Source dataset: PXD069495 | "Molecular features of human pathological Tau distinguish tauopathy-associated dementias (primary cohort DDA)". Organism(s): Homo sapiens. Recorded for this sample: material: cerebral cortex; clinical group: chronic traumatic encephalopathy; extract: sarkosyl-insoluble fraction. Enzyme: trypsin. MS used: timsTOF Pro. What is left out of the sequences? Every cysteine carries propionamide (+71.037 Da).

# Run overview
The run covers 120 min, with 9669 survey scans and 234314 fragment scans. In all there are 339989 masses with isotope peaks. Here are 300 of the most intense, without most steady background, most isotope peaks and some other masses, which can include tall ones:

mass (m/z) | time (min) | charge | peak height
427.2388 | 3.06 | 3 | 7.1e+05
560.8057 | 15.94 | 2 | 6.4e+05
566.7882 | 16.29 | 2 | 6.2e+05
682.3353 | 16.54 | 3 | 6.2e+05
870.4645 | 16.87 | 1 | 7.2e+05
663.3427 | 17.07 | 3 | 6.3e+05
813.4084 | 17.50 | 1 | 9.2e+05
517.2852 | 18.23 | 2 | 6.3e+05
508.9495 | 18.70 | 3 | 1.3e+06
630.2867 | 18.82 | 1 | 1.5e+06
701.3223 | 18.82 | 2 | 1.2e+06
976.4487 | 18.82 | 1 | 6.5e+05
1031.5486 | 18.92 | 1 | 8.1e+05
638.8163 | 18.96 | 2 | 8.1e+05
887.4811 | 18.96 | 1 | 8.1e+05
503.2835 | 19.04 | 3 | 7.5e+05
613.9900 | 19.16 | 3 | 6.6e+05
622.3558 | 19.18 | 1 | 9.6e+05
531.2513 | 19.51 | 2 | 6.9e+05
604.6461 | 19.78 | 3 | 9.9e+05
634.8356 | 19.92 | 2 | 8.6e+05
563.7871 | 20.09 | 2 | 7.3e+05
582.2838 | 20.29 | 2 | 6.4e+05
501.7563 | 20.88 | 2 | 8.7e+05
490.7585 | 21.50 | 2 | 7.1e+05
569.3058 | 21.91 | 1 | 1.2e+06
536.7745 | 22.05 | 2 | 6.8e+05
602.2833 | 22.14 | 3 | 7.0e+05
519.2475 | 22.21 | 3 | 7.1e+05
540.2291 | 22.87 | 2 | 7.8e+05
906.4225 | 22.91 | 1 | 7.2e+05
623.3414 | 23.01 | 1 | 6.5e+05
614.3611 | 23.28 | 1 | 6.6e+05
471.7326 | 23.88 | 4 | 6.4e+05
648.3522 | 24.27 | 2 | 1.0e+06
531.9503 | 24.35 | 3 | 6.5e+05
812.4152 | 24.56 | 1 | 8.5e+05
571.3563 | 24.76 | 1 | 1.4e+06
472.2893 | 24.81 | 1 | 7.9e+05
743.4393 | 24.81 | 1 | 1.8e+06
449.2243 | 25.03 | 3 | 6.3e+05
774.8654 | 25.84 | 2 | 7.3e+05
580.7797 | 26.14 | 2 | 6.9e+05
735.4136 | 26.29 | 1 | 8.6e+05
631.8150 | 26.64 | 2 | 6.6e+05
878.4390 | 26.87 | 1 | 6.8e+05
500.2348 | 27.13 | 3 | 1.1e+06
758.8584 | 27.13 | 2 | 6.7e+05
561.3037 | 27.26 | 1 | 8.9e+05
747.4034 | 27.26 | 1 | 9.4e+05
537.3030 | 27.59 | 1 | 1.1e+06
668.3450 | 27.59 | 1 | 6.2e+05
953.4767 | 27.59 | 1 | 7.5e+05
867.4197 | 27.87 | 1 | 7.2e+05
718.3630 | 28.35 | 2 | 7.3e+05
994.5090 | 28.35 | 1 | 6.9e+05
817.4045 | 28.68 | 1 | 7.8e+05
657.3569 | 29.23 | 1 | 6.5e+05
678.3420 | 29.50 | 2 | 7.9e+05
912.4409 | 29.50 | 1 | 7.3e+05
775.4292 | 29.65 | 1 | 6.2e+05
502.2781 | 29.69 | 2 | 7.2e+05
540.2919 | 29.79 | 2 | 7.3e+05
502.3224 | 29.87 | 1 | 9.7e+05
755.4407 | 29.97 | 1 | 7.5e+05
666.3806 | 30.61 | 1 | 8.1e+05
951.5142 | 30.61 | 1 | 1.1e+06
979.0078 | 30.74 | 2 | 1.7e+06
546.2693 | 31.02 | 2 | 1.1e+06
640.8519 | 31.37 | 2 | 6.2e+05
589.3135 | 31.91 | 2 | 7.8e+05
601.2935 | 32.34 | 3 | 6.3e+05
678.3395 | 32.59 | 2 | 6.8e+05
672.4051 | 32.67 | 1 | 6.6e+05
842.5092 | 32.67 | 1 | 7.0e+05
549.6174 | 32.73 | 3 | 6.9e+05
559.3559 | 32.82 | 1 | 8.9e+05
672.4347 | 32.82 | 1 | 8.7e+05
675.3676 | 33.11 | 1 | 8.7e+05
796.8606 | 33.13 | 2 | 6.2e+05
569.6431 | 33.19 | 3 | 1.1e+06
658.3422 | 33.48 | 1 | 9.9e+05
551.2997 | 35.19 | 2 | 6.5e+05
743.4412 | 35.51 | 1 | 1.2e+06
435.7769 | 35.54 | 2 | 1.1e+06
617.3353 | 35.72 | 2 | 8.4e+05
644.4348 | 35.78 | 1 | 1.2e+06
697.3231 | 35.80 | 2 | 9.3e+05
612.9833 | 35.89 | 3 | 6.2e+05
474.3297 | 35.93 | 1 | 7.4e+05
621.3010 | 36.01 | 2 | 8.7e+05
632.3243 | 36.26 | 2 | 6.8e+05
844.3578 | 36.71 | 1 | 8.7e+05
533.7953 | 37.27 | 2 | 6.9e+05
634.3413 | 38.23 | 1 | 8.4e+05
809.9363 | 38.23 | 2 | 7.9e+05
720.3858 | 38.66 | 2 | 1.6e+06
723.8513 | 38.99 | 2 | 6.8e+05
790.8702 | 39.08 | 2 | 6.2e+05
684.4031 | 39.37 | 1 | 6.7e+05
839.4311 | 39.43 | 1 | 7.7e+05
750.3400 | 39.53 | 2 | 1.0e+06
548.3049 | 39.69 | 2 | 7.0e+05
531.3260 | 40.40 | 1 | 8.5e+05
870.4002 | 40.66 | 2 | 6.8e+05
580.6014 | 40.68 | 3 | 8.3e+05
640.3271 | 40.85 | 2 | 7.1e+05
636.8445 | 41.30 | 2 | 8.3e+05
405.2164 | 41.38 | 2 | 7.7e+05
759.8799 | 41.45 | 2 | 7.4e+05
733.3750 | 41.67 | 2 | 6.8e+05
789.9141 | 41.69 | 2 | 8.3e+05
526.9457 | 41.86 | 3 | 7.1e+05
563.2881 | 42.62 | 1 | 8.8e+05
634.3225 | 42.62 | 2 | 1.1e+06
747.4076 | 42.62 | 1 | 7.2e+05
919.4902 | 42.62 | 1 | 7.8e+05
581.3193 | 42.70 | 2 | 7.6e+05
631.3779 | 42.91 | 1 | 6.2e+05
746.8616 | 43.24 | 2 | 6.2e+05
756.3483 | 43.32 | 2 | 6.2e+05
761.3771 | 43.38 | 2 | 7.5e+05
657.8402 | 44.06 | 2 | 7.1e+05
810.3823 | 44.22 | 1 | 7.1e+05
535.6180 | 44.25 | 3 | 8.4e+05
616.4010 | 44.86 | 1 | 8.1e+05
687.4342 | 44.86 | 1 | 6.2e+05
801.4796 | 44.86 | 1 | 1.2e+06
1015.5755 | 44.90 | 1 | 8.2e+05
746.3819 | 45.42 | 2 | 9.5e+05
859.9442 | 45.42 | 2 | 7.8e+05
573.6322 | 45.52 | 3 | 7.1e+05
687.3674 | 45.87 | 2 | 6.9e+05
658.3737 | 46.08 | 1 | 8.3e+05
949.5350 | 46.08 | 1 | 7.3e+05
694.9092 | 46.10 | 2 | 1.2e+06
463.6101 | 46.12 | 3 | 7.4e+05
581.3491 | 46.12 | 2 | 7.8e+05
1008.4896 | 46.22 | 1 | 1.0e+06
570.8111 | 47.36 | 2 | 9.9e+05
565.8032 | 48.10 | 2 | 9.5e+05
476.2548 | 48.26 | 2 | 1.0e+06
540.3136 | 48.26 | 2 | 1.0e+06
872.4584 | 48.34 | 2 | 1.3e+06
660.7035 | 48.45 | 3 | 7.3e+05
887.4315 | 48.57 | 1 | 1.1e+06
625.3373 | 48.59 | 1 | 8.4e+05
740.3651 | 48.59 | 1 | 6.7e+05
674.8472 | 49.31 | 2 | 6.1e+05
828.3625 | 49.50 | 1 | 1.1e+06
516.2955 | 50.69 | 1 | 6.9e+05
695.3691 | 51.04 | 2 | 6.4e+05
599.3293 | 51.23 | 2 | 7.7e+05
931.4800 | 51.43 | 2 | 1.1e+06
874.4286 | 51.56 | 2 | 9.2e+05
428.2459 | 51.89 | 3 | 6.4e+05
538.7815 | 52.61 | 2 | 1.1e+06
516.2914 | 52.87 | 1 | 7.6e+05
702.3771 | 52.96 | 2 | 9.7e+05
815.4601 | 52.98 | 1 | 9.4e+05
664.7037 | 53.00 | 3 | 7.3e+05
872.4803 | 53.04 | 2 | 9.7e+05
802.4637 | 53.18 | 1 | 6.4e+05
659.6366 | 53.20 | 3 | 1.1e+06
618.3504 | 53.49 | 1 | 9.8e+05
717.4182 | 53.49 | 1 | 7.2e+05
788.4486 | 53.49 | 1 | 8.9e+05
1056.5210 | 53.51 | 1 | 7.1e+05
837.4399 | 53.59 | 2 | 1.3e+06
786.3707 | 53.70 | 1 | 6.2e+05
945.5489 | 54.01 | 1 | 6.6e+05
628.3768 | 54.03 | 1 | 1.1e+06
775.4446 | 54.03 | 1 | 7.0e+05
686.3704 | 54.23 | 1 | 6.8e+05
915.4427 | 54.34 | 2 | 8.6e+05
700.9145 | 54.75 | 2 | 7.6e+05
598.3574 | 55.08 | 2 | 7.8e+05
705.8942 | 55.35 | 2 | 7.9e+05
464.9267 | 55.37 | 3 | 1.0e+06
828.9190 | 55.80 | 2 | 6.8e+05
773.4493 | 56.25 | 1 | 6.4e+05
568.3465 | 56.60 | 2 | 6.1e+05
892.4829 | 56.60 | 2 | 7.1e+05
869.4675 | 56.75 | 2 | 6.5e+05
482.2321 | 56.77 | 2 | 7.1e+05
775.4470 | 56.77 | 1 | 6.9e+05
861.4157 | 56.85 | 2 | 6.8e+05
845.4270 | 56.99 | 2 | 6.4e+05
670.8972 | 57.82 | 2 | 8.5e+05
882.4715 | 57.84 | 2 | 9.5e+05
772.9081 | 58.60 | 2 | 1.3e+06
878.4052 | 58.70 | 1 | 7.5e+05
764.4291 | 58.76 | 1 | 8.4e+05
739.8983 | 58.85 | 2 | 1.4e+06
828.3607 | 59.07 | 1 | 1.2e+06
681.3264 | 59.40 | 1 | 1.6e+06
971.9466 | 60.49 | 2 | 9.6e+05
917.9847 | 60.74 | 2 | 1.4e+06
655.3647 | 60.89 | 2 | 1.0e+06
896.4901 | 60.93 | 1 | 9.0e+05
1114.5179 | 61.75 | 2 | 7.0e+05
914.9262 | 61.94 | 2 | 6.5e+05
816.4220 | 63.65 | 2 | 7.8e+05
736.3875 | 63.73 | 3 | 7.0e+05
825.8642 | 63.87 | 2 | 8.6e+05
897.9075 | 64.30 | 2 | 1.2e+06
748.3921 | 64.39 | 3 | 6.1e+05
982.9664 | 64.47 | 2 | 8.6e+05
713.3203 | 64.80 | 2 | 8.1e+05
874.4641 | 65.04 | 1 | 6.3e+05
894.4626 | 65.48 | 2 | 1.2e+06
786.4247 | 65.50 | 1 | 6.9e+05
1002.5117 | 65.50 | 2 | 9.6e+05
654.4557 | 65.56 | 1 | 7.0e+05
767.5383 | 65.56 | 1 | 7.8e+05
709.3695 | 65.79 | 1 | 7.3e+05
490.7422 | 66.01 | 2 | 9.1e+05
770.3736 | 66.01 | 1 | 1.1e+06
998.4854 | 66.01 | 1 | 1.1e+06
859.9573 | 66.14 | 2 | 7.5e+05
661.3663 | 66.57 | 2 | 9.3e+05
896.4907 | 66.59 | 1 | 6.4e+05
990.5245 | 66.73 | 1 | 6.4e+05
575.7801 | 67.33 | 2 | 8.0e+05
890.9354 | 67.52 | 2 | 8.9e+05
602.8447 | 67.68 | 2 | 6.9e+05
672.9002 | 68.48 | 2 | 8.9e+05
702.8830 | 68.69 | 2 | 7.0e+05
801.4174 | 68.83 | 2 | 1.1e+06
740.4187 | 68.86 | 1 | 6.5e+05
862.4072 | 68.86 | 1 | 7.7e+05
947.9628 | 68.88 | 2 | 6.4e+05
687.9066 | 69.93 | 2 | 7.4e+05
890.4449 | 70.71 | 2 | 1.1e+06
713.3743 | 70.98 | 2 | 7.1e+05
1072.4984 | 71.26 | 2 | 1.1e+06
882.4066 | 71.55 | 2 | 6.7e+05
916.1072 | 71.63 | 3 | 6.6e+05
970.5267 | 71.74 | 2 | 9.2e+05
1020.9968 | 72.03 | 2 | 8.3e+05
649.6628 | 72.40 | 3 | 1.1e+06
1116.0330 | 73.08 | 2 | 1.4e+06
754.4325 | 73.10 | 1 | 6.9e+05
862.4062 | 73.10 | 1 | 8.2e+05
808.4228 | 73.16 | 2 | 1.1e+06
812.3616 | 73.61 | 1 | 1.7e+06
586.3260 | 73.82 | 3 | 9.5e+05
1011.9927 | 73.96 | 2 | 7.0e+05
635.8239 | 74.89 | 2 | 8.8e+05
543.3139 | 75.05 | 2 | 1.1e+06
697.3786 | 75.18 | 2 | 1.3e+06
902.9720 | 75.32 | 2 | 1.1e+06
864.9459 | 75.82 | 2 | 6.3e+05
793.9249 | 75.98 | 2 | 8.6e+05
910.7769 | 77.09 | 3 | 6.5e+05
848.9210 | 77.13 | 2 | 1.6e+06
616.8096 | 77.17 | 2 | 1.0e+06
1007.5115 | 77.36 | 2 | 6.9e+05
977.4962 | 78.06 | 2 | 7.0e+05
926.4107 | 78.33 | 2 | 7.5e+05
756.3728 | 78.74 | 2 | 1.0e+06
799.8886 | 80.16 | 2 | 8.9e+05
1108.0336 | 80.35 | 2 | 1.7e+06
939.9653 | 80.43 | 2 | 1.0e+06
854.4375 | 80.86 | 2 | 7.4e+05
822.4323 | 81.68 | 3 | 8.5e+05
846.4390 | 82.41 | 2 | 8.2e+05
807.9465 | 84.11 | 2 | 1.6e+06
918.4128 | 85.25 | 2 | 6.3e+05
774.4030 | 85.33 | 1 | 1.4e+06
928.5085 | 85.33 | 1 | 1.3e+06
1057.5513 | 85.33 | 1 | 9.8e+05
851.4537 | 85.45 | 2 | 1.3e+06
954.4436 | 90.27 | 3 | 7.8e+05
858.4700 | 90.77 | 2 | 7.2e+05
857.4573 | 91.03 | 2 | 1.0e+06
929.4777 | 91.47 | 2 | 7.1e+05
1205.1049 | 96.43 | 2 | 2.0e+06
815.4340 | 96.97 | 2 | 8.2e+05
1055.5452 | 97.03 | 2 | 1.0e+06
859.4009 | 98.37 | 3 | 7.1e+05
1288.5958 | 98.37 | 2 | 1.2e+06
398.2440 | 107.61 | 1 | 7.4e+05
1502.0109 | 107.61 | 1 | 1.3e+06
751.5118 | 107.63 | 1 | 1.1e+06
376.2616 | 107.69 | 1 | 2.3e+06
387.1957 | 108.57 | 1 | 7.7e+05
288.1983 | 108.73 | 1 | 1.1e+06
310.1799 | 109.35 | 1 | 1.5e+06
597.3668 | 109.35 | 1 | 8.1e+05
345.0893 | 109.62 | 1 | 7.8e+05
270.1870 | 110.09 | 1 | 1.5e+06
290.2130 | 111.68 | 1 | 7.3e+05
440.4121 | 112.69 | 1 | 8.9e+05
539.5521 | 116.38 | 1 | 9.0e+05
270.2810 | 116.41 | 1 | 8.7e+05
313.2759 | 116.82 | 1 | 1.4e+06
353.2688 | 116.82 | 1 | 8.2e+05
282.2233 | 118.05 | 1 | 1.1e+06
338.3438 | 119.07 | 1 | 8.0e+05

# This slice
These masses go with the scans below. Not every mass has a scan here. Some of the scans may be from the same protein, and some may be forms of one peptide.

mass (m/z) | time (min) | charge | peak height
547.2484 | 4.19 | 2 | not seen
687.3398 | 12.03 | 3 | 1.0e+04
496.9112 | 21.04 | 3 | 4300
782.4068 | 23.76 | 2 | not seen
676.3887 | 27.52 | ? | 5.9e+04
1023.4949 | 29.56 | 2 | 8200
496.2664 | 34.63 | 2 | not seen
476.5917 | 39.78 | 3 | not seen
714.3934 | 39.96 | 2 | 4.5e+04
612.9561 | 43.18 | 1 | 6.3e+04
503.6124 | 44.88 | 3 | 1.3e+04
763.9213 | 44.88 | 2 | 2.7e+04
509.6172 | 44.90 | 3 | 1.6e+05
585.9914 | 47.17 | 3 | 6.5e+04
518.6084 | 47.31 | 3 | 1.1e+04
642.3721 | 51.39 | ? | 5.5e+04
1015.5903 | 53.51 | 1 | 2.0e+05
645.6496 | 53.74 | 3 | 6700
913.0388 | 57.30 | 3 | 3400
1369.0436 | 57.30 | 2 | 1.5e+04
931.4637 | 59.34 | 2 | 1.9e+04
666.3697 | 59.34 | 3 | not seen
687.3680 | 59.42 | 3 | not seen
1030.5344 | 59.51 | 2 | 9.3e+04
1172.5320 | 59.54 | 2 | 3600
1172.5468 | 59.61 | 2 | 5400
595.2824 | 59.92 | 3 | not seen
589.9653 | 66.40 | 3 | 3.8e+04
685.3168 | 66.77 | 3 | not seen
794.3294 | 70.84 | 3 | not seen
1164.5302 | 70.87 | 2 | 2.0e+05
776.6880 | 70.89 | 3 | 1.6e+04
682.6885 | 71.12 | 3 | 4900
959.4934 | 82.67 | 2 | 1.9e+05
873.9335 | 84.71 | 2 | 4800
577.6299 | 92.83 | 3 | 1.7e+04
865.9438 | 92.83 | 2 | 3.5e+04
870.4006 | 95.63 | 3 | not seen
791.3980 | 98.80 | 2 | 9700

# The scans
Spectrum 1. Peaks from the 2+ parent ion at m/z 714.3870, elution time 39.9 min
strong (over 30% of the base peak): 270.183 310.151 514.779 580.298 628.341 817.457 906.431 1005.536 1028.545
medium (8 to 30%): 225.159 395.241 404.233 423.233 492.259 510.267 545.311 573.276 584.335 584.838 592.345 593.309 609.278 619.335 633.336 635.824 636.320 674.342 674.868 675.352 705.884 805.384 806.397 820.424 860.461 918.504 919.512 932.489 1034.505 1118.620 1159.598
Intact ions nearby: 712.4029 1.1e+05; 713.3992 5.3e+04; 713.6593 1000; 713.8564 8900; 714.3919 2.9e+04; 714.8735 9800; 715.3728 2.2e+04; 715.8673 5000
Peptide matches:
1) ATHLSTPQGLQFK: almost certain
From: Tenascin-R (TNR, Q92752)
Fragment annotation: [(592.35, "y5"), (817.46, "y7"), (918.50, "y8"), (1005.54, "y9"), (1118.62, "y10"), (628.34, "y11^2"), (310.15, "b3"), (423.23, "b4"), (510.27, "b5"), (619.34, "y11-H2O^2"), (492.26, "b5-H2O"), (593.31, "b6-H2O"), (395.24, "a4")]

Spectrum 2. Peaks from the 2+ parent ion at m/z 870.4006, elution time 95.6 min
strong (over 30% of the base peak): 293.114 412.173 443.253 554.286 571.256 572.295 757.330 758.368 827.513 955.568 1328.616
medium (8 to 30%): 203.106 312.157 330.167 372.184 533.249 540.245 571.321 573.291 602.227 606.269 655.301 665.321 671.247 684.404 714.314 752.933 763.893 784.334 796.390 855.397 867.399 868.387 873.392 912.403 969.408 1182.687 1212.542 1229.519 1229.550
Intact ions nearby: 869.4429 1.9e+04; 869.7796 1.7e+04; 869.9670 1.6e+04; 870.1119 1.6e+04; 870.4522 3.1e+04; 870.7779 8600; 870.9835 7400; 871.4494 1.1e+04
Peptide matches:
1) SIELEWDGPMAVTEY: almost certain
From: Tenascin-R (TNR, Q92752)
Fragment annotation: [(412.17, "y3"), (867.40, "y8"), (330.17, "b3"), (443.25, "b4"), (572.30, "b5"), (758.37, "b6"), (873.39, "b7"), (1229.55, "b11"), (1328.62, "b12"), (293.11, "y2-H2O"), (312.16, "b3-H2O"), (554.29, "b5-H2O"), (855.40, "b7-H2O"), (912.40, "b8-H2O")]

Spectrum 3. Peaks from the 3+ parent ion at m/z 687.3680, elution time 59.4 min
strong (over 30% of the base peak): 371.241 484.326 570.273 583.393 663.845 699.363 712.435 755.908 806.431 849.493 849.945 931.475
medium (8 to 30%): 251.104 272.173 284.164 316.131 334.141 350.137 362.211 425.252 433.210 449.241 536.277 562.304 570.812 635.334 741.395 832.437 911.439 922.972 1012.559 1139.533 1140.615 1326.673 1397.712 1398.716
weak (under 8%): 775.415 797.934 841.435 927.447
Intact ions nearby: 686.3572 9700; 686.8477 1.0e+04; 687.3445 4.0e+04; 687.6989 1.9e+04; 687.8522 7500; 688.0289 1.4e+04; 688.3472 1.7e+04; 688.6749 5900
Peptide matches:
1) VVYSTLAGEQYHEVLVPR: almost certain
From: Tenascin-R (TNR, Q92752)
Fragment annotation: [(272.17, "y2"), (371.24, "y3"), (484.33, "y4"), (583.39, "y5"), (712.44, "y6"), (849.49, "y7"), (425.25, "y7^2"), (1012.56, "y8"), (1140.62, "y9"), (570.81, "y9^2"), (635.33, "y10^2"), (1326.67, "y11"), (663.85, "y11^2"), (1397.71, "y12"), (699.36, "y12^2"), (755.91, "y13^2"), (806.43, "y14^2"), (849.95, "y15^2"), (931.48, "y16^2"), (362.21, "b3"), (449.24, "b4"), (562.30, "y9-NH3^2"), (841.44, "y15-NH3^2"), (922.97, "y16-NH3^2"), (251.10, "YS internal"), (1398.72, "y12 M+1")]

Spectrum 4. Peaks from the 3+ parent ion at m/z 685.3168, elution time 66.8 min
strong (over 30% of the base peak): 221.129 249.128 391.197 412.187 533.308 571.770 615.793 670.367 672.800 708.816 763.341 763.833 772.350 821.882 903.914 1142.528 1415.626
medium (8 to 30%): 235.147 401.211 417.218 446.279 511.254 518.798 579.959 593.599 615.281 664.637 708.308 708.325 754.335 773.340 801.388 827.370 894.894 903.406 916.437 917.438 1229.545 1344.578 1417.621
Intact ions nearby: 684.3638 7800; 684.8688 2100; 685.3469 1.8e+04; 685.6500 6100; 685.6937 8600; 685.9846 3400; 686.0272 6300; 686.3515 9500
Peptide matches:
1) TFYVQADSPEDMHSWIK: almost certain
From: Pleckstrin homology domain-containing family A member 2 (PLEKHA2, Q9HB19)
Fragment annotation: [(446.28, "y3"), (533.31, "y4"), (670.37, "y5"), (401.21, "y6^2"), (916.44, "y7"), (1142.53, "y9"), (571.77, "y9^2"), (1229.55, "y10"), (615.28, "y10^2"), (1344.58, "y11"), (672.80, "y11^2"), (1415.63, "y12"), (708.33, "y12^2"), (772.35, "y13^2"), (821.88, "y14^2"), (903.41, "y15^2"), (249.13, "b2"), (412.19, "b3"), (511.25, "b4"), (763.34, "y13-H2O^2"), (763.83, "y13-NH3^2"), (894.89, "y15-NH3^2"), (221.13, "a2"), (391.20, "YVQ internal"), (903.91, "y15^2 M+1")]

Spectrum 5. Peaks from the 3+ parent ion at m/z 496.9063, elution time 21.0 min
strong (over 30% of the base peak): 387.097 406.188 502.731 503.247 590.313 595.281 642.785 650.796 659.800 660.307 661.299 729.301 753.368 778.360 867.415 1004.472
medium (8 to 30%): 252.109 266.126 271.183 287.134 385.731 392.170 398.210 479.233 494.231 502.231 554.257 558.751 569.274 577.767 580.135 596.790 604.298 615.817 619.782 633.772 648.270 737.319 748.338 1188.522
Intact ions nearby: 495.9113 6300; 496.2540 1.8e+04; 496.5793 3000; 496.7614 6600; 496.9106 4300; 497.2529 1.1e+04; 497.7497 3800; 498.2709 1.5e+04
Peptide matches:
1) AVEGQHNYLCAGR: almost certain
From: Glucocorticoid receptor (NR3C1, P04150) (or a close relative)
Fragment annotation: [(590.31, "y5"), (753.37, "y6"), (867.42, "y7"), (1004.47, "y8"), (595.28, "y10^2"), (659.80, "y11^2"), (494.23, "y8-NH3^2"), (650.80, "y11-H2O^2"), (660.31, "y11^2 M+1")]

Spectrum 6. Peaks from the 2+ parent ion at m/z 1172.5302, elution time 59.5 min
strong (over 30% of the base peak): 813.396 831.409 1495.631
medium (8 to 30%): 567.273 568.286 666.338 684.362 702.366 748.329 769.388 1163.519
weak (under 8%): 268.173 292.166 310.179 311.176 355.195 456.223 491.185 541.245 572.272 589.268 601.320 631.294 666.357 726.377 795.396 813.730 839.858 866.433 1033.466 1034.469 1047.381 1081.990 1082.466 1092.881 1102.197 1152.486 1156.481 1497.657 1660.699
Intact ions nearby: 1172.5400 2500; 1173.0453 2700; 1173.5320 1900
Peptide matches:
1) TATSLDLEW(ox)DNSEAEVQEYK: less likely
From: Tenascin-R (TNR, Q92752), if the peptide is right
Fragment annotation: [(310.18, "y2"), (567.27, "y4"), (666.34, "y5"), (795.40, "y6"), (866.43, "y7"), (702.37, "b7"), (831.41, "b8"), (1033.47, "b9"), (292.17, "y2-H2O"), (1495.63, "y12-H2O"), (748.33, "y12-H2O^2"), (684.36, "b7-H2O"), (813.40, "b8-H2O"), (1660.70, "b15-H2O"), (1163.52, "prec-H2O^2"), (1034.47, "b9 M+1")]

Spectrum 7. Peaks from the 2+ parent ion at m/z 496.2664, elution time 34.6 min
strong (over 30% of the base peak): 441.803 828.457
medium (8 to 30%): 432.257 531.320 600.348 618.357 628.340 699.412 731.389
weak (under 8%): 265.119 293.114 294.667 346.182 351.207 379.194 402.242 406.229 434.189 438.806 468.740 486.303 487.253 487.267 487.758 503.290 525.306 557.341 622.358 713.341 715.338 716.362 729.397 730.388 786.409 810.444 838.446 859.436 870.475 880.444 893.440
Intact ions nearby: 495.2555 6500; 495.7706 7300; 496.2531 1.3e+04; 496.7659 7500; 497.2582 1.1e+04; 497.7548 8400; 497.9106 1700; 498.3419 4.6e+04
Peptide matches:
1) YEVS(-h2o)VSAVR: highly likely
From: Tenascin-R (TNR, Q92752)
Fragment annotation: [(432.26, "y4"), (531.32, "y5"), (600.35, "y6"), (699.41, "y7"), (828.46, "y8"), (293.11, "b2"), (810.44, "y8-H2O"), (265.12, "a2"), (487.25, "prec-H2O^2")]

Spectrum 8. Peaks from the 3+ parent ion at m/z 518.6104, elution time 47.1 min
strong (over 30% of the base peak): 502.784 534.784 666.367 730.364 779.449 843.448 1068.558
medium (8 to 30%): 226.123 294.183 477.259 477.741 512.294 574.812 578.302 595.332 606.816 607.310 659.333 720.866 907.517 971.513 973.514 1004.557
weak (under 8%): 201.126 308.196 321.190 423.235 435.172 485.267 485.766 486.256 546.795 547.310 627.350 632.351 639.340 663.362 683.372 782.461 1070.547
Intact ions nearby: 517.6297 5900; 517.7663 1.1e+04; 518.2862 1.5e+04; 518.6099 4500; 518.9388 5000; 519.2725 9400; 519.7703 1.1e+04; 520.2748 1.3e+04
Peptide matches: not identified

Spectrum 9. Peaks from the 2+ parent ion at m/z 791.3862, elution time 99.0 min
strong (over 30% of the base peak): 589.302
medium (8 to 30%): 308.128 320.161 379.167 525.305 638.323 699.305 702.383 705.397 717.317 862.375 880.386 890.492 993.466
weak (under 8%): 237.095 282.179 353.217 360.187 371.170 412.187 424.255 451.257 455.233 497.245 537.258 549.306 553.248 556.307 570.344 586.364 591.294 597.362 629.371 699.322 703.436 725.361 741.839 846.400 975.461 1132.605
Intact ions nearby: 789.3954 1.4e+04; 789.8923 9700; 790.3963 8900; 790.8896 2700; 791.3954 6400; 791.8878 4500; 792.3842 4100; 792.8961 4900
Peptide matches:
1) TAFYSFYLPIAAAM(ox): highly likely
From: Farnesyl pyrophosphate synthase (FDPS, P14324)
Fragment annotation: [(308.13, "y3"), (379.17, "y4"), (589.30, "y6"), (702.38, "y7"), (320.16, "b3"), (717.32, "b6"), (880.39, "b7"), (993.47, "b8"), (525.31, "y6-CH4SO"), (699.31, "b6-H2O"), (862.38, "b7-H2O"), (975.46, "b8-H2O"), (282.18, "PIA internal"), (353.22, "PIAA internal"), (424.26, "PIAAA internal")]

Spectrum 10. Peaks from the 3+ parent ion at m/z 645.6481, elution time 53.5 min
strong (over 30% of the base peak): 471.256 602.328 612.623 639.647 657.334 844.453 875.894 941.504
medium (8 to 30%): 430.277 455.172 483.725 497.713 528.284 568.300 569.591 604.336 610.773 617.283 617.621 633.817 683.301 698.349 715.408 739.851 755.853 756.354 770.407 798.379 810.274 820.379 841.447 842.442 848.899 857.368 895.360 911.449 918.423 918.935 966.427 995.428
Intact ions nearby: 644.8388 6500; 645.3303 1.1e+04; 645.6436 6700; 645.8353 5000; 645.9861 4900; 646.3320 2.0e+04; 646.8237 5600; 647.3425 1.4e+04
Peptide matches:
1) VLT(-h2o)EDEMGHPEIGDAIAR: more likely than not
2) VLTE(-h2o)DEMGHPEIGDAIAR: less likely
Localization is not certain.
From: Farnesyl pyrophosphate synthase (FDPS, P14324)
Fragment annotation under the best match: [(430.28, "y4"), (602.33, "y6"), (715.41, "y7"), (844.45, "y8"), (941.50, "y9"), (471.26, "y9^2"), (568.30, "y11^2"), (633.82, "y12^2"), (698.35, "y13^2"), (755.85, "y14^2"), (820.38, "y15^2"), (918.42, "y17^2"), (612.62, "y17^3"), (857.37, "b8"), (497.71, "b9^2"), (610.77, "b11^2"), (528.28, "y5-NH3"), (639.65, "prec-H2O^3"), (455.17, "EMGH internal"), (756.35, "y14^2 M+1")]

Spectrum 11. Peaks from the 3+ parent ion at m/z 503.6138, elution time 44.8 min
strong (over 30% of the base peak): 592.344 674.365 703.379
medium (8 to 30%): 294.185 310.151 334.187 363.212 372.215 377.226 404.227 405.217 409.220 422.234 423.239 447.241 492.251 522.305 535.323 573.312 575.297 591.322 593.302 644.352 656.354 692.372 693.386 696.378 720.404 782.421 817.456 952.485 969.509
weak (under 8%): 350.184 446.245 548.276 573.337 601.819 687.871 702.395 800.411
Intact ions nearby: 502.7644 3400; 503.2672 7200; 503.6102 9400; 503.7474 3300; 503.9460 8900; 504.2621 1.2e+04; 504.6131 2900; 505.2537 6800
Compared with scan 1, this peptide measures about 81.06 Da heavier. Recurring here: scan 1's y5 and y7. Moved by the same mass: scan 1's b5 to 591.32 (b6 here).
Peptide matches:
1) VATHLS(-h2o)TPQGLQFK: more likely than not
2) VATHLST(-h2o)PQGLQFK: less likely
Localization is not certain.
From: Tenascin-R (TNR, Q92752)
Fragment annotation under the best match: [(422.23, "y3"), (535.32, "y4"), (592.34, "y5"), (720.40, "y6"), (817.46, "y7"), (409.22, "b4"), (522.31, "b5"), (591.32, "b6"), (692.37, "b7"), (404.23, "y3-H2O"), (405.22, "y3-NH3"), (703.38, "y6-NH3"), (969.51, "y9-H2O"), (696.38, "y13-H2O^2"), (573.31, "b6-H2O"), (674.37, "b7-H2O"), (310.15, "ATH internal")]

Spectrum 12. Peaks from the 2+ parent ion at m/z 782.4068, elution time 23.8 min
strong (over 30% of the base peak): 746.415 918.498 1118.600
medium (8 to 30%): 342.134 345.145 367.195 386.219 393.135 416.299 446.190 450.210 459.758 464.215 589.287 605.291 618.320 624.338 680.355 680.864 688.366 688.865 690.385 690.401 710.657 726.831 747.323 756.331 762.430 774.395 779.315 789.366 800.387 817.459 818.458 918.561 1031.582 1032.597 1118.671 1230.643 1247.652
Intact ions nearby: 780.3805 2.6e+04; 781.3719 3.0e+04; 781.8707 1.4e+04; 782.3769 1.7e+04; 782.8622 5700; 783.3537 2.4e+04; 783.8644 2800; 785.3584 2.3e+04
Peptide matches:
1) STQESLTAGGTDLKR: almost certain
From: Leucine-rich repeat-containing protein 41 (LRRC41, Q15345)
Fragment annotation: [(416.30, "y3"), (746.42, "y7"), (817.46, "y8"), (918.50, "y9"), (459.76, "y9^2"), (1031.58, "y10"), (1118.60, "y11"), (1247.65, "y12"), (624.34, "y12^2"), (688.37, "y13^2"), (446.19, "b4"), (1230.64, "y12-NH3"), (800.39, "b8-H2O")]

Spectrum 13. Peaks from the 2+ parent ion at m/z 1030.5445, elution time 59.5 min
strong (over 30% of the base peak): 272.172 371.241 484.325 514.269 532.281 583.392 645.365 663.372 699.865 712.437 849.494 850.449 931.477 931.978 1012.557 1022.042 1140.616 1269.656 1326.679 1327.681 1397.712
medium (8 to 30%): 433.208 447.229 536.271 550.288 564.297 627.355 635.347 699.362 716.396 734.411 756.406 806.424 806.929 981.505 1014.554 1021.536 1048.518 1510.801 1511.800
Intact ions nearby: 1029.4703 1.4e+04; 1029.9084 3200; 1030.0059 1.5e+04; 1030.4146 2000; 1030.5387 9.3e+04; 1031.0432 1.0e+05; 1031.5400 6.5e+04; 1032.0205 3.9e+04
Same neutral mass as scan 3, in a different charge state and at about the same time. Shared peaks include scan 3's y7, y8, y9, y11, y12, y12^2, y14^2 and y16^2.
Peptide matches:
1) VVYSTLAGEQYHEVLVPR: almost certain
From: Tenascin-R (TNR, Q92752)
Fragment annotation: [(272.17, "y2"), (371.24, "y3"), (484.33, "y4"), (583.39, "y5"), (712.44, "y6"), (849.49, "y7"), (1012.56, "y8"), (1140.62, "y9"), (1269.66, "y10"), (1326.68, "y11"), (1397.71, "y12"), (699.36, "y12^2"), (1510.80, "y13"), (806.42, "y14^2"), (931.48, "y16^2"), (550.29, "b5"), (663.37, "b6"), (734.41, "b7"), (532.28, "b5-H2O"), (645.37, "b6-H2O"), (716.40, "b7-H2O"), (1021.54, "prec-H2O^2"), (1022.04, "prec-NH3^2"), (699.87, "y12^2 M+1"), (806.93, "y14^2 M+1"), (931.98, "y16^2 M+1"), (1327.68, "y11 M+1"), (1511.80, "y13 M+1")]

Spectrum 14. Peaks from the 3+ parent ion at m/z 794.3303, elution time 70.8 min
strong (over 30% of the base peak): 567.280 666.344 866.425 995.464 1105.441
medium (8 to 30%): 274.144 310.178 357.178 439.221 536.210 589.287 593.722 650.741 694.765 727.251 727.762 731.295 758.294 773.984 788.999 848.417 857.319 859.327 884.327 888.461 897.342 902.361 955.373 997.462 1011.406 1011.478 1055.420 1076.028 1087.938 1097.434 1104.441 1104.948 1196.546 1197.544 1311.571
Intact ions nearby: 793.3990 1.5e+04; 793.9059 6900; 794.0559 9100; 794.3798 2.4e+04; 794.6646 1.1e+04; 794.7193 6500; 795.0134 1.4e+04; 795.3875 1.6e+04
Peptide matches:
1) TATSLDLEWDNSEAEVQEYK + an iron(III) ion in place of three protons (+52.911 Da) (site open): highly likely
From: Tenascin-R (TNR, Q92752)
Fragment annotation: [(310.18, "y2"), (439.22, "y3"), (567.28, "y4"), (666.34, "y5"), (866.43, "y7"), (995.46, "y8"), (1196.55, "y10"), (1311.57, "y11"), (1104.95, "y18^2"), (274.14, "b3"), (589.29, "b6"), (884.33, "b8"), (848.42, "y7-H2O"), (357.18, "EVQ internal"), (1105.44, "y18^2 M+1"), (1197.54, "y10 M+1")]

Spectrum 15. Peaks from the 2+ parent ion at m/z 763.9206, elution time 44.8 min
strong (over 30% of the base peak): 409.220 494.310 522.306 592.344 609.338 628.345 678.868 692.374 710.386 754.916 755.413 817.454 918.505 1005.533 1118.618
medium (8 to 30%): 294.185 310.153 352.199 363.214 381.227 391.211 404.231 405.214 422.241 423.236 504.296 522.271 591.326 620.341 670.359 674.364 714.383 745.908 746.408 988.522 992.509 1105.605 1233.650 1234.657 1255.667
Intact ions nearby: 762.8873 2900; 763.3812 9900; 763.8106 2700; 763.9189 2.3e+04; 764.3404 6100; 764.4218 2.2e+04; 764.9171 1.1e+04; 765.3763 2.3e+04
Against scan 1, the neutral mass is about 99.07 Da heavier. The peaks in common include scan 1's y5, y7, y8, y9, y10 and y11^2. Moved by the same mass: that scan's b3 to 409.22 (b4 here), b4 to 522.31 (b5 here), b5 to 609.34 (b6 here).
Peptide matches:
1) VATHLSTPQGLQFK: almost certain
From: Tenascin-R (TNR, Q92752)
Fragment annotation: [(294.19, "y2"), (422.24, "y3"), (592.34, "y5"), (817.45, "y7"), (918.51, "y8"), (1005.53, "y9"), (1118.62, "y10"), (1255.67, "y11"), (628.35, "y11^2"), (678.87, "y12^2"), (714.38, "y13^2"), (409.22, "b4"), (522.31, "b5"), (609.34, "b6"), (710.39, "b7"), (992.51, "b10"), (1105.61, "b11"), (1233.65, "b12"), (404.23, "y3-H2O"), (405.21, "y3-NH3"), (988.52, "y9-NH3"), (670.36, "y12-NH3^2"), (391.21, "b4-H2O"), (504.30, "b5-H2O"), (591.33, "b6-H2O"), (692.37, "b7-H2O"), (381.23, "a4"), (494.31, "a5"), (754.92, "prec-H2O^2"), (755.41, "prec-NH3^2"), (310.15, "ATH internal"), (352.20, "THL internal"), (423.24, "ATHL internal"), (1234.66, "b12 M+1")]

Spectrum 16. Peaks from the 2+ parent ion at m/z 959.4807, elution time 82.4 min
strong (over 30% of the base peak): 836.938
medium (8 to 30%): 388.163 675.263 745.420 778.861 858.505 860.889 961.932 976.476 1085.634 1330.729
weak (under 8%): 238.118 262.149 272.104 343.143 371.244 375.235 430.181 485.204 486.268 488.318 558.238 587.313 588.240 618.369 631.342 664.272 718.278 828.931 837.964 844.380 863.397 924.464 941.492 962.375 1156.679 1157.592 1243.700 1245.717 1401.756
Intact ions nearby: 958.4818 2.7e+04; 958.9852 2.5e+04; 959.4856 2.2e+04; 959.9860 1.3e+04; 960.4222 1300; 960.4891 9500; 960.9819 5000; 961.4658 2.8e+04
Peptide matches:
1) ACPCASSAQVLQELLSR: almost certain
From: Tenascin-R (TNR, Q92752)
Fragment annotation: [(262.15, "y2"), (375.24, "y3"), (488.32, "y4"), (745.42, "y6"), (858.51, "y7"), (1085.63, "y9"), (1156.68, "y10"), (1243.70, "y11"), (1330.73, "y12"), (1401.76, "y13"), (836.94, "y15^2"), (343.14, "b3"), (675.26, "b6"), (272.10, "CP internal")]

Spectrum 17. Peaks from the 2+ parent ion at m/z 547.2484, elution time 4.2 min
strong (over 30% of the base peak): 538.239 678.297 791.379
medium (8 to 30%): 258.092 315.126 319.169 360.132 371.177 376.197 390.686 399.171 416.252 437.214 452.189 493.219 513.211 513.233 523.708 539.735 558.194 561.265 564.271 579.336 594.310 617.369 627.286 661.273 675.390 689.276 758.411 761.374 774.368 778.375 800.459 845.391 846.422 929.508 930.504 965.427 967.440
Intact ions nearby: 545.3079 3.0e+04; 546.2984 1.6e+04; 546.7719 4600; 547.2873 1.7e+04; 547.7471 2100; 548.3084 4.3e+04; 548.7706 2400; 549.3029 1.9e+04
Peptide matches:
1) QCLNACSGR: almost certain
From: Tenascin-R (TNR, Q92752)
Fragment annotation: [(319.17, "y3"), (493.22, "y4"), (678.30, "y6"), (791.38, "y7"), (965.43, "y8"), (661.27, "y6-NH3"), (399.17, "b3-NH3"), (513.21, "b4-NH3"), (538.24, "prec-H2O^2"), (360.13, "NAC internal")]

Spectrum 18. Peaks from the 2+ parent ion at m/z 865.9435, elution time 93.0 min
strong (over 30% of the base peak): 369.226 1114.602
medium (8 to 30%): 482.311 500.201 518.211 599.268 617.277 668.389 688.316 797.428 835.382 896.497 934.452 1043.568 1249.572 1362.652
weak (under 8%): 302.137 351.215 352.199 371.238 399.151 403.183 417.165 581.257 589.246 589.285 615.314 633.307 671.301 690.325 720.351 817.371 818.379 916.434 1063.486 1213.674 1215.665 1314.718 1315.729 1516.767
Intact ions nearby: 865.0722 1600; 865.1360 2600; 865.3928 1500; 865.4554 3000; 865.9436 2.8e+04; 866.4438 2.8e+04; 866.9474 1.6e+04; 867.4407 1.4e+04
Peptide matches:
1) DVSDTVAFVEWIPPR: almost certain
From: Tenascin-R (TNR, Q92752)
Fragment annotation: [(369.23, "y3"), (482.31, "y4"), (668.39, "y5"), (797.43, "y6"), (896.50, "y7"), (1043.57, "y8"), (1114.60, "y9"), (1213.67, "y10"), (1314.72, "y11"), (1516.77, "y13"), (302.14, "b3"), (417.17, "b4"), (518.21, "b5"), (617.28, "b6"), (688.32, "b7"), (835.38, "b8"), (934.45, "b9"), (1063.49, "b10"), (1249.57, "b11"), (1362.65, "b12"), (351.22, "y3-H2O"), (352.20, "y3-NH3"), (399.15, "b4-H2O"), (500.20, "b5-H2O"), (599.27, "b6-H2O"), (817.37, "b8-H2O"), (916.43, "b9-H2O"), (589.29, "a6"), (403.18, "VSDT internal")]

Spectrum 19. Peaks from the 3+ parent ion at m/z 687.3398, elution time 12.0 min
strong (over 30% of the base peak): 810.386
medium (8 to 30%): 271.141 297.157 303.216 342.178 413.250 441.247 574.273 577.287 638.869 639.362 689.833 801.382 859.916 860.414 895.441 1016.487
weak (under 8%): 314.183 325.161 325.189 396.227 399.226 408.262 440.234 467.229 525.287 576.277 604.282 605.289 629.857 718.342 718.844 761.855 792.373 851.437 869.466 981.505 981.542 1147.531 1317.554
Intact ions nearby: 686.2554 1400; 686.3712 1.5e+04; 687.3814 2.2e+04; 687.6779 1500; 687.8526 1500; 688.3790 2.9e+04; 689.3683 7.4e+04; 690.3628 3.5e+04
Peptide matches:
1) GAAAAVPSGPGAHGGGGGGGAQDKR: highly likely
From: BTB/POZ domain-containing protein KCTD8 (KCTD8, Q6ZWB6)
Fragment annotation: [(303.22, "y2"), (1016.49, "y12"), (689.83, "y16^2"), (718.34, "y17^2"), (761.86, "y18^2"), (810.39, "y19^2"), (859.92, "y20^2"), (895.44, "y21^2"), (271.14, "b4"), (342.18, "b5"), (441.25, "b6"), (604.28, "y14-NH3^2"), (801.38, "y19-H2O^2"), (314.18, "a5"), (413.25, "a6"), (467.23, "PSGPGA internal"), (860.41, "y20^2 M+1")]

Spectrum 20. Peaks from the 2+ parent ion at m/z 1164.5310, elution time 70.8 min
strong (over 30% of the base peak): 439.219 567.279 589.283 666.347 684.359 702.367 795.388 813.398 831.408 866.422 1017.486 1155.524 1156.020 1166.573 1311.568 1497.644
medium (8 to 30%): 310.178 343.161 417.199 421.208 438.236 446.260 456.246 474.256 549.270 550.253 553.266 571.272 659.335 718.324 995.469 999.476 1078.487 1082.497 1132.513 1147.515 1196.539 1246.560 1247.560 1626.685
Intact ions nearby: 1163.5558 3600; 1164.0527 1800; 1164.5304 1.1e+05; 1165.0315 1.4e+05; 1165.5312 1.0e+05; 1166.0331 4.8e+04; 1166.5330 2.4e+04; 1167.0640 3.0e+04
Against scan 14, this peptide measures about 52.92 Da lighter. Shared peaks include scan 14's y2, y3, y4, y5, y7, y8, y10 and y11. Shifted by that mass, divided by the ion's charge: that scan's b8 to 831.41, y18^2 to 1078.49.
Peptide matches:
1) TATSLDLEWDNSEAEVQEYK: almost certain
From: Tenascin-R (TNR, Q92752)
Fragment annotation: [(310.18, "y2"), (439.22, "y3"), (567.28, "y4"), (666.35, "y5"), (795.39, "y6"), (866.42, "y7"), (995.47, "y8"), (1082.50, "y9"), (1196.54, "y10"), (1311.57, "y11"), (1497.64, "y12"), (1626.69, "y13"), (1078.49, "y18^2"), (474.26, "b5"), (589.28, "b6"), (702.37, "b7"), (831.41, "b8"), (1017.49, "b9"), (1132.51, "b10"), (1246.56, "b11"), (421.21, "y3-H2O"), (549.27, "y4-H2O"), (550.25, "y4-NH3"), (343.16, "b4-H2O"), (456.25, "b5-H2O"), (571.27, "b6-H2O"), (684.36, "b7-H2O"), (813.40, "b8-H2O"), (999.48, "b9-H2O"), (446.26, "a5"), (1155.52, "prec-H2O^2"), (1156.02, "prec-NH3^2"), (417.20, "TSLD internal"), (1247.56, "b11 M+1")]

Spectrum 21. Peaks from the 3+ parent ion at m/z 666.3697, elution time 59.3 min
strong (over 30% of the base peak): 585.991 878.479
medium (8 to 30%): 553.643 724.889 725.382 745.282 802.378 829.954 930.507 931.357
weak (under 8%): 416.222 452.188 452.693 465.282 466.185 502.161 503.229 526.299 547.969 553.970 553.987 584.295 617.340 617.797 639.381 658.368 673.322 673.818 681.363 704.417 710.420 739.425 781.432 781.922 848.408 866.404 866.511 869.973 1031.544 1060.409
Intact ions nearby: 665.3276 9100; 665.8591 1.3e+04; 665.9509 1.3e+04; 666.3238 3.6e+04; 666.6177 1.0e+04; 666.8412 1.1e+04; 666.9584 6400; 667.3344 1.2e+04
Peptide matches:
1) LQPPLSQYSVQALRPGSR: highly likely
From: Tenascin-R (TNR, Q92752)
Fragment annotation: [(416.22, "y4"), (617.34, "y11^2"), (681.36, "y12^2"), (724.89, "y13^2"), (781.43, "y14^2"), (829.95, "y15^2"), (878.48, "y16^2"), (585.99, "y16^3"), (739.43, "y7-NH3"), (866.51, "y8-H2O"), (869.97, "y16-NH3^2")]
Probable second peptide in the scan: KPDCDDWESGLNAM(ox)ECALHLEK (4+), giving y4 526.30, y5 639.38, y6 710.42, b6 745.28, b7 931.36, b8 1060.41

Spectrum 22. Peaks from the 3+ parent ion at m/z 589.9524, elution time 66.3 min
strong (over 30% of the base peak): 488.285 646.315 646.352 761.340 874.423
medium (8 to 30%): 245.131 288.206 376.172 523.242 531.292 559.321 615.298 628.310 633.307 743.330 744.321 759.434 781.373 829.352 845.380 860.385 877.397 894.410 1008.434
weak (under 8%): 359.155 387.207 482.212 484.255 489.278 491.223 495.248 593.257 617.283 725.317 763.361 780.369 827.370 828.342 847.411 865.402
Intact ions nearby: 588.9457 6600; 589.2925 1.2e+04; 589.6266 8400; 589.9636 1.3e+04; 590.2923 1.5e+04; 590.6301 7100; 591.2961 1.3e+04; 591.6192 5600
Peptide matches:
1) EKPFMFNLDDENIR: almost certain
From: Pleckstrin homology domain-containing family A member 2 (PLEKHA2, Q9HB19)
Fragment annotation: [(288.21, "y2"), (531.29, "y4"), (646.32, "y5"), (761.34, "y6"), (874.42, "y7"), (633.31, "b5"), (780.37, "b6"), (894.41, "b7"), (628.31, "y5-H2O"), (743.33, "y6-H2O"), (744.32, "y6-NH3"), (484.26, "b4-H2O"), (615.30, "b5-H2O"), (763.36, "b6-NH3"), (877.40, "b7-NH3"), (495.25, "b8-H2O^2")]

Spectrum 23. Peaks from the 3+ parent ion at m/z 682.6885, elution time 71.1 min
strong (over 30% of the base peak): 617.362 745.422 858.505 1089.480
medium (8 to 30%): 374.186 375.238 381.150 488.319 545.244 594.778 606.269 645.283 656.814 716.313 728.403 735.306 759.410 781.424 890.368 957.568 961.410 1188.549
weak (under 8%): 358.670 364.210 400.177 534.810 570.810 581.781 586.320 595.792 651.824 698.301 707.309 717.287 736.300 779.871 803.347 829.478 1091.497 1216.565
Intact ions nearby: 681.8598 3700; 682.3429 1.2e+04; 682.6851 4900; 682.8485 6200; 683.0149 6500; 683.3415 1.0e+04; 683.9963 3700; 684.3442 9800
Relative to scan 16, the neutral mass is about 128.10 Da heavier. Recurring here: that scan's y3, y4, y6 and y7. Shifted by that mass: that scan's b6 to 803.35 (b7 here).
Peptide matches:
1) KACPCASSAQVLQELLSR: almost certain
From: Tenascin-R (TNR, Q92752)
Fragment annotation: [(375.24, "y3"), (488.32, "y4"), (617.36, "y5"), (745.42, "y6"), (858.51, "y7"), (957.57, "y8"), (374.19, "b3"), (645.28, "b5"), (716.31, "b6"), (358.67, "b6^2"), (803.35, "b7"), (961.41, "b9"), (1089.48, "b10"), (545.24, "b10^2"), (1188.55, "b11"), (594.78, "b11^2"), (779.87, "b14^2"), (728.40, "y6-NH3"), (364.21, "y6-H2O^2"), (534.81, "y9-NH3^2"), (698.30, "b6-H2O")]

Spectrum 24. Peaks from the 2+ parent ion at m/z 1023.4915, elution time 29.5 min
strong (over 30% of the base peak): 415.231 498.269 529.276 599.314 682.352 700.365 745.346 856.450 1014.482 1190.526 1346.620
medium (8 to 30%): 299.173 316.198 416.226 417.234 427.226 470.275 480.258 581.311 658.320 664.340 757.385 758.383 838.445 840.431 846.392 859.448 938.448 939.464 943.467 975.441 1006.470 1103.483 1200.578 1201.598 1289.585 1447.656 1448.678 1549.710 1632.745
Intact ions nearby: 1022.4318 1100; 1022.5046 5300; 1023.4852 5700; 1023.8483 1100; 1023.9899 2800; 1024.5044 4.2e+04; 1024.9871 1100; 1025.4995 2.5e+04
Peptide matches:
1) GIQQATTGVSQETSENPGNK: almost certain
From: Glucocorticoid receptor (NR3C1, P04150)
Fragment annotation: [(415.23, "y4"), (529.28, "y5"), (658.32, "y6"), (745.35, "y7"), (846.39, "y8"), (975.44, "y9"), (1103.48, "y10"), (1190.53, "y11"), (1289.59, "y12"), (1346.62, "y13"), (1447.66, "y14"), (938.45, "y18^2"), (299.17, "b3"), (427.23, "b4"), (498.27, "b5"), (599.31, "b6"), (700.37, "b7"), (757.39, "b8"), (856.45, "b9"), (943.47, "b10"), (1200.58, "b12"), (480.26, "b5-H2O"), (581.31, "b6-H2O"), (682.35, "b7-H2O"), (838.45, "b9-H2O"), (470.28, "a5"), (1014.48, "prec-H2O^2")]

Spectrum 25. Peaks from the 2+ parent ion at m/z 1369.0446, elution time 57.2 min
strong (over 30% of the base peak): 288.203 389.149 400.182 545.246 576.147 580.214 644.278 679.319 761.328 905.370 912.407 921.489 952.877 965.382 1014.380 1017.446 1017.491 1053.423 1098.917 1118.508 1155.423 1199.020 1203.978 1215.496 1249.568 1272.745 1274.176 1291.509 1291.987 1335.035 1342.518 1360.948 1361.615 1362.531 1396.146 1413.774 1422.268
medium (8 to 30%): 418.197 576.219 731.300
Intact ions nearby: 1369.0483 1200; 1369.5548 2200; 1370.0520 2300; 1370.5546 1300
Peptide matches:
1) GVCVDGQCICDSEYSGDDCSELR: highly likely
From: Tenascin-R (TNR, Q92752)
Fragment annotation: [(288.20, "y2"), (1215.50, "y10"), (1203.98, "y20^2"), (545.25, "b5"), (1017.45, "b9"), (389.15, "CVD internal"), (400.18, "VDGQ internal")]

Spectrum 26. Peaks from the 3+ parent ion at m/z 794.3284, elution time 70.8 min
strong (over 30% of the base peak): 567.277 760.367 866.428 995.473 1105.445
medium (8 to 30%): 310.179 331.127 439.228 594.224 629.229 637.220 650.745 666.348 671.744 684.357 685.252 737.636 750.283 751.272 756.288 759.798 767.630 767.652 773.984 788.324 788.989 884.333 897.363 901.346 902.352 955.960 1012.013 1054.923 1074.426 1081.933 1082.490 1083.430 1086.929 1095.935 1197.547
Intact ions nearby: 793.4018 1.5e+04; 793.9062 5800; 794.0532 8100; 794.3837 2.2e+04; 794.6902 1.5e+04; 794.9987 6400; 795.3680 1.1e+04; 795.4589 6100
Peptide matches:
1) TATSLDLEWDNSEAEVQEYK and an iron(III) ion in place of three protons (+52.911 Da), position not fixed by the fragments: about even
From: Tenascin-R (TNR, Q92752), if the peptide is right
Fragment annotation: [(310.18, "y2"), (567.28, "y4"), (666.35, "y5"), (866.43, "y7"), (995.47, "y8"), (1082.49, "y9"), (884.33, "b8"), (1095.94, "y18-H2O^2"), (684.36, "b7-H2O"), (788.32, "prec-H2O^3"), (331.13, "NSE internal")]

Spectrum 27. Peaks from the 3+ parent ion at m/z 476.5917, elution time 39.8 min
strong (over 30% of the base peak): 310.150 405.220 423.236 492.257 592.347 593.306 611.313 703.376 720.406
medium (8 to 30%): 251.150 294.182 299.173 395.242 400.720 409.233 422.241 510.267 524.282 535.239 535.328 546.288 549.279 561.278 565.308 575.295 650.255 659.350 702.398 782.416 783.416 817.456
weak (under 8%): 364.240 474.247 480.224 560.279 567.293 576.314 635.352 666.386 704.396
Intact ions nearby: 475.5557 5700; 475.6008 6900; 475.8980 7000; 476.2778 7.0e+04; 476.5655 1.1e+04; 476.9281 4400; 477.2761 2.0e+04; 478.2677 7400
Same neutral mass as scan 1, at another charge and at about the same time. Shared peaks include scan 1's b3, b4, b5, y5 and y7.
Peptide matches:
1) ATHLSTPQGLQFK: almost certain
From: Tenascin-R (TNR, Q92752)
Fragment annotation: [(294.18, "y2"), (422.24, "y3"), (535.33, "y4"), (592.35, "y5"), (720.41, "y6"), (817.46, "y7"), (409.23, "y7^2"), (310.15, "b3"), (423.24, "b4"), (510.27, "b5"), (611.31, "b6"), (703.38, "y6-NH3"), (400.72, "y7-NH3^2"), (492.26, "b5-H2O"), (593.31, "b6-H2O"), (395.24, "a4"), (251.15, "HL internal"), (299.17, "QGL internal"), (524.28, "PQGLQ internal")]

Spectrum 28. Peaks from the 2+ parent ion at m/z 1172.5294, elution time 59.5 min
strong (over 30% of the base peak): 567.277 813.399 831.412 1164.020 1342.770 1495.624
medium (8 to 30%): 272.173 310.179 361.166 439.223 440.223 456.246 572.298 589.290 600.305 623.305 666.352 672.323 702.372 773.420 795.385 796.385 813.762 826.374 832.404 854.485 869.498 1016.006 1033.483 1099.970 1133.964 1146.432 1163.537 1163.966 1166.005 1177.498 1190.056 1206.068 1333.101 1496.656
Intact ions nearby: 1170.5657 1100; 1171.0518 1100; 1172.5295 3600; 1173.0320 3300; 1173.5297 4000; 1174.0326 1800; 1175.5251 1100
Compared with scan 20, the neutral mass is about 16.00 Da heavier. Shared peaks include scan 20's b6, b7, b8, y2, y3, y4, y5 and y6. Moved by the same mass: that scan's b9 to 1033.48.
Peptide matches:
1) TATSLDLEW(ox)DNSEAEVQEYK: highly likely
From: Tenascin-R (TNR, Q92752)
Fragment annotation: [(310.18, "y2"), (439.22, "y3"), (567.28, "y4"), (666.35, "y5"), (795.39, "y6"), (361.17, "b4"), (589.29, "b6"), (702.37, "b7"), (831.41, "b8"), (1033.48, "b9"), (1495.62, "y12-H2O"), (456.25, "b5-H2O"), (813.40, "b8-H2O"), (1163.54, "prec-H2O^2"), (1164.02, "prec-NH3^2")]

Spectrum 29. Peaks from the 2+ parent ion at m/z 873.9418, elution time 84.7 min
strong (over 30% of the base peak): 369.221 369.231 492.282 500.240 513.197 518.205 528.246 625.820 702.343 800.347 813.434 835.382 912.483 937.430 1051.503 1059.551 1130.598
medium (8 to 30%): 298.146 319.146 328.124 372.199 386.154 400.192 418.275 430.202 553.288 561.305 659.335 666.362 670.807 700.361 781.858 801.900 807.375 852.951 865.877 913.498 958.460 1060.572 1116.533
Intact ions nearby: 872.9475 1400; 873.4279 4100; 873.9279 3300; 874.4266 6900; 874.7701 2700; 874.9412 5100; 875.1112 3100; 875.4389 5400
Peptide matches:
1) DVSDTVAFVEW(ox)IPPR: less likely
From: Tenascin-R (TNR, Q92752), if the peptide is right
Fragment annotation: [(369.22, "y3"), (912.48, "y7"), (1059.55, "y8"), (1130.60, "y9"), (518.21, "b5"), (835.38, "b8"), (807.38, "a8")]

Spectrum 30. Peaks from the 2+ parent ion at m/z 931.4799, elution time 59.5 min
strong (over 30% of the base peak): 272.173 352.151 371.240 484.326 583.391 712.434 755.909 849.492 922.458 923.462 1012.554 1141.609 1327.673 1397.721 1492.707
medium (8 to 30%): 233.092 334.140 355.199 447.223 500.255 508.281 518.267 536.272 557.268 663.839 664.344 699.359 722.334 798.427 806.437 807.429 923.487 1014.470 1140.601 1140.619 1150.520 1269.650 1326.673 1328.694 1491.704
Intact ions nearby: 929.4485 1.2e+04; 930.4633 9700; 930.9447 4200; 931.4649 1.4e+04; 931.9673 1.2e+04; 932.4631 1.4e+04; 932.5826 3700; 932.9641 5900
Against scan 13, this peptide measures about 198.13 Da lighter. The peaks in common include that scan's y7, y8, y9, y10, y11, y12, y12^2 and y14^2. Moved by the same mass: scan 13's b5 to 352.15 (b3 here), b7 to 536.27 (b5 here).
Peptide matches:
1) YSTLAGEQYHEVLVPR: almost certain
From: Tenascin-R (TNR, Q92752)
Fragment annotation: [(272.17, "y2"), (371.24, "y3"), (484.33, "y4"), (583.39, "y5"), (712.43, "y6"), (849.49, "y7"), (1012.55, "y8"), (1140.62, "y9"), (1269.65, "y10"), (1326.67, "y11"), (663.84, "y11^2"), (1397.72, "y12"), (699.36, "y12^2"), (755.91, "y13^2"), (806.44, "y14^2"), (352.15, "b3"), (536.27, "b5"), (722.33, "b7"), (1150.52, "b10"), (1491.70, "b13"), (233.09, "b2-H2O"), (334.14, "b3-H2O"), (447.22, "b4-H2O"), (518.27, "b5-H2O"), (922.46, "prec-H2O^2"), (664.34, "y11^2 M+1"), (1492.71, "b13 M+1")]

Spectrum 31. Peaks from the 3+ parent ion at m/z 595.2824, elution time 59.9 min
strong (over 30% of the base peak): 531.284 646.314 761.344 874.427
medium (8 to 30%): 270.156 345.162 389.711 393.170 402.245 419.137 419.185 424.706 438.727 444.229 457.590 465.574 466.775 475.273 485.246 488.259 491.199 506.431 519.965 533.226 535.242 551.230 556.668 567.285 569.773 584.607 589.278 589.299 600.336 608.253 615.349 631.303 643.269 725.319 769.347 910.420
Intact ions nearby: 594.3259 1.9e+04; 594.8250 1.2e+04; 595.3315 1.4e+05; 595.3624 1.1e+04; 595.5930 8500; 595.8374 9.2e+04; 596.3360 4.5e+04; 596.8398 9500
Relative to scan 22, the neutral mass is about 15.99 Da heavier. Shared peaks include scan 22's y4, y5, y6 and y7. Moved by the same mass: scan 22's b7 to 910.42.
Peptide matches:
1) EKPFM(ox)FNLDDENIR: highly likely
From: Pleckstrin homology domain-containing family A member 2 (PLEKHA2, Q9HB19)
Fragment annotation: [(402.25, "y3"), (531.28, "y4"), (646.31, "y5"), (761.34, "y6"), (874.43, "y7"), (910.42, "b7"), (569.77, "b9^2"), (485.25, "b4-NH3"), (631.30, "b5-H2O"), (589.28, "prec-H2O^3")]

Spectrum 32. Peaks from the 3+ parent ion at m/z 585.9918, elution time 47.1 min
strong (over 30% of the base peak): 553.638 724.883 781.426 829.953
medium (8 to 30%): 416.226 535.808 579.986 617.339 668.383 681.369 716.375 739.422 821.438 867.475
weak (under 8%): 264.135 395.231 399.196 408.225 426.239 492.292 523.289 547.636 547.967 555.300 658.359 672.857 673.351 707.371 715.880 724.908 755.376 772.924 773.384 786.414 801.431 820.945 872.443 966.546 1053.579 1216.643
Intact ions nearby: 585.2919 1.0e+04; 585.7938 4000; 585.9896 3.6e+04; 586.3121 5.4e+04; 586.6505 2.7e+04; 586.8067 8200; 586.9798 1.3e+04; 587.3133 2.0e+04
Relative to scan 21, this peptide measures about 241.13 Da lighter. Recurring here: scan 21's y4, y11^2, y12^2, y13^2, y14^2 and y15^2.
Peptide matches:
1) PPLSQYSVQALRPGSR: almost certain
From: Tenascin-R (TNR, Q92752)
Fragment annotation: [(416.23, "y4"), (492.29, "y9^2"), (535.81, "y10^2"), (617.34, "y11^2"), (681.37, "y12^2"), (724.88, "y13^2"), (781.43, "y14^2"), (829.95, "y15^2"), (553.64, "y15^3"), (395.23, "b4"), (523.29, "b5"), (773.38, "b7"), (399.20, "y4-NH3"), (555.30, "y5-NH3"), (668.38, "y6-NH3"), (739.42, "y7-NH3"), (867.48, "y8-NH3"), (966.55, "y9-NH3"), (1053.58, "y10-NH3"), (1216.64, "y11-NH3"), (672.86, "y12-NH3^2"), (715.88, "y13-H2O^2"), (716.38, "y13-NH3^2"), (820.95, "y15-H2O^2"), (821.44, "y15-NH3^2"), (755.38, "b7-H2O"), (579.99, "prec-H2O^3")]

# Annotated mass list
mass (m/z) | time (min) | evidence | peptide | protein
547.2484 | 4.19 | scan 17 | QCLNACSGR | TNR
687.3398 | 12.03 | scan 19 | GAAAAVPSGPGAHGGGGGGGAQDKR | KCTD8
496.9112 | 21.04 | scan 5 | AVEGQHNYLCAGR | NR3C1 (or a close relative)
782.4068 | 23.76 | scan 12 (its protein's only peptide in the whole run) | STQESLTAGGTDLKR | LRRC41 (rests on one peptide)
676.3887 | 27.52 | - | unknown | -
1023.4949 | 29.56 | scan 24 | GIQQATTGVSQETSENPGNK | NR3C1
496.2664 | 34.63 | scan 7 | YEVS(-h2o)VSAVR | TNR
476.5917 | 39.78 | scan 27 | ATHLSTPQGLQFK | TNR
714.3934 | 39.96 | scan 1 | ATHLSTPQGLQFK | TNR
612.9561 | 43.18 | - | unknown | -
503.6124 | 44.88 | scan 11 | VATHLS(-h2o)TPQGLQFK (site uncertain) | TNR
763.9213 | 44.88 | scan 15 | VATHLSTPQGLQFK | TNR
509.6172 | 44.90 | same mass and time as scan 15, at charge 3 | VATHLSTPQGLQFK | TNR
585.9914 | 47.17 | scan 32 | PPLSQYSVQALRPGSR | TNR
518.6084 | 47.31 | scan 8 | unknown | -
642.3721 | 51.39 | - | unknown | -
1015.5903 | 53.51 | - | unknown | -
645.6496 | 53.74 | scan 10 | VLT(-h2o)EDEMGHPEIGDAIAR (site uncertain) | FDPS
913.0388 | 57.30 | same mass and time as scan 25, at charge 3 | GVCVDGQCICDSEYSGDDCSELR | TNR
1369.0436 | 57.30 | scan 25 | GVCVDGQCICDSEYSGDDCSELR | TNR
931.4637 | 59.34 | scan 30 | YSTLAGEQYHEVLVPR | TNR
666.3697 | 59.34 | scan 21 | LQPPLSQYSVQALRPGSR | TNR
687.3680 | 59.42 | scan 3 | VVYSTLAGEQYHEVLVPR | TNR
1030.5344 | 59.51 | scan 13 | VVYSTLAGEQYHEVLVPR | TNR
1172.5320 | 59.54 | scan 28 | TATSLDLEW(ox)DNSEAEVQEYK | TNR
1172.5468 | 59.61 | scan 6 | TATSLDLEW(ox)DNSEAEVQEYK (only a guess) | TNR, if the peptide is right
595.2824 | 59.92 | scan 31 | EKPFM(ox)FNLDDENIR | PLEKHA2
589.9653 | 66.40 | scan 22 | EKPFMFNLDDENIR | PLEKHA2
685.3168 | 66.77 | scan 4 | TFYVQADSPEDMHSWIK | PLEKHA2
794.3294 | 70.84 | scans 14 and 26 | TATSLDLEWDNSEAEVQEYK plus an iron(III) ion in place of three protons (+52.911 Da), site not determined | TNR
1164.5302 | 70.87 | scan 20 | TATSLDLEWDNSEAEVQEYK | TNR
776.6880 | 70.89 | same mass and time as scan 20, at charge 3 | TATSLDLEWDNSEAEVQEYK | TNR
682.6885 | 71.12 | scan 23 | KACPCASSAQVLQELLSR | TNR
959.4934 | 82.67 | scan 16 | ACPCASSAQVLQELLSR | TNR
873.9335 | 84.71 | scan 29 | DVSDTVAFVEW(ox)IPPR (only a guess) | TNR, if the peptide is right
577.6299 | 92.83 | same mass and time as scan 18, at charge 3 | DVSDTVAFVEWIPPR | TNR
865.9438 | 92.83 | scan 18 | DVSDTVAFVEWIPPR | TNR
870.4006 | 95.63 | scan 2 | SIELEWDGPMAVTEY | TNR
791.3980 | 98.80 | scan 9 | TAFYSFYLPIAAAM(ox) | FDPS

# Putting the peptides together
- Scans 1, 2, 3, 7, 11, 13, 14, 15, 16, 17, 18, 20, 21, 23, 25, 27, 28, 30 and 32: 14 peptides of Tenascin-R (TNR, Q92752). These scans cover residues 123-140, 212-234, 296-304, 341-355, 411-424, 514-528, 552-578 and 606-643 of its 1358 residues. Scans 6, 26 and 29 may belong here too.
- Scans 4, 22 and 31: 2 peptides of Pleckstrin homology domain-containing family A member 2 (PLEKHA2, Q9HB19). These scans cover residues 275-291 and 408-421 of its 425 residues.
- Scans 5 and 24: 2 peptides of Glucocorticoid receptor (NR3C1, P04150). These scans cover residues 448-460 and 499-518 of its 777 residues. 1 of the peptides could also come from a close relative.
- Scans 9 and 10: 2 peptides of Farnesyl pyrophosphate synthase (FDPS, P14324). These scans cover residues 93-110 and 267-280 of its 419 residues.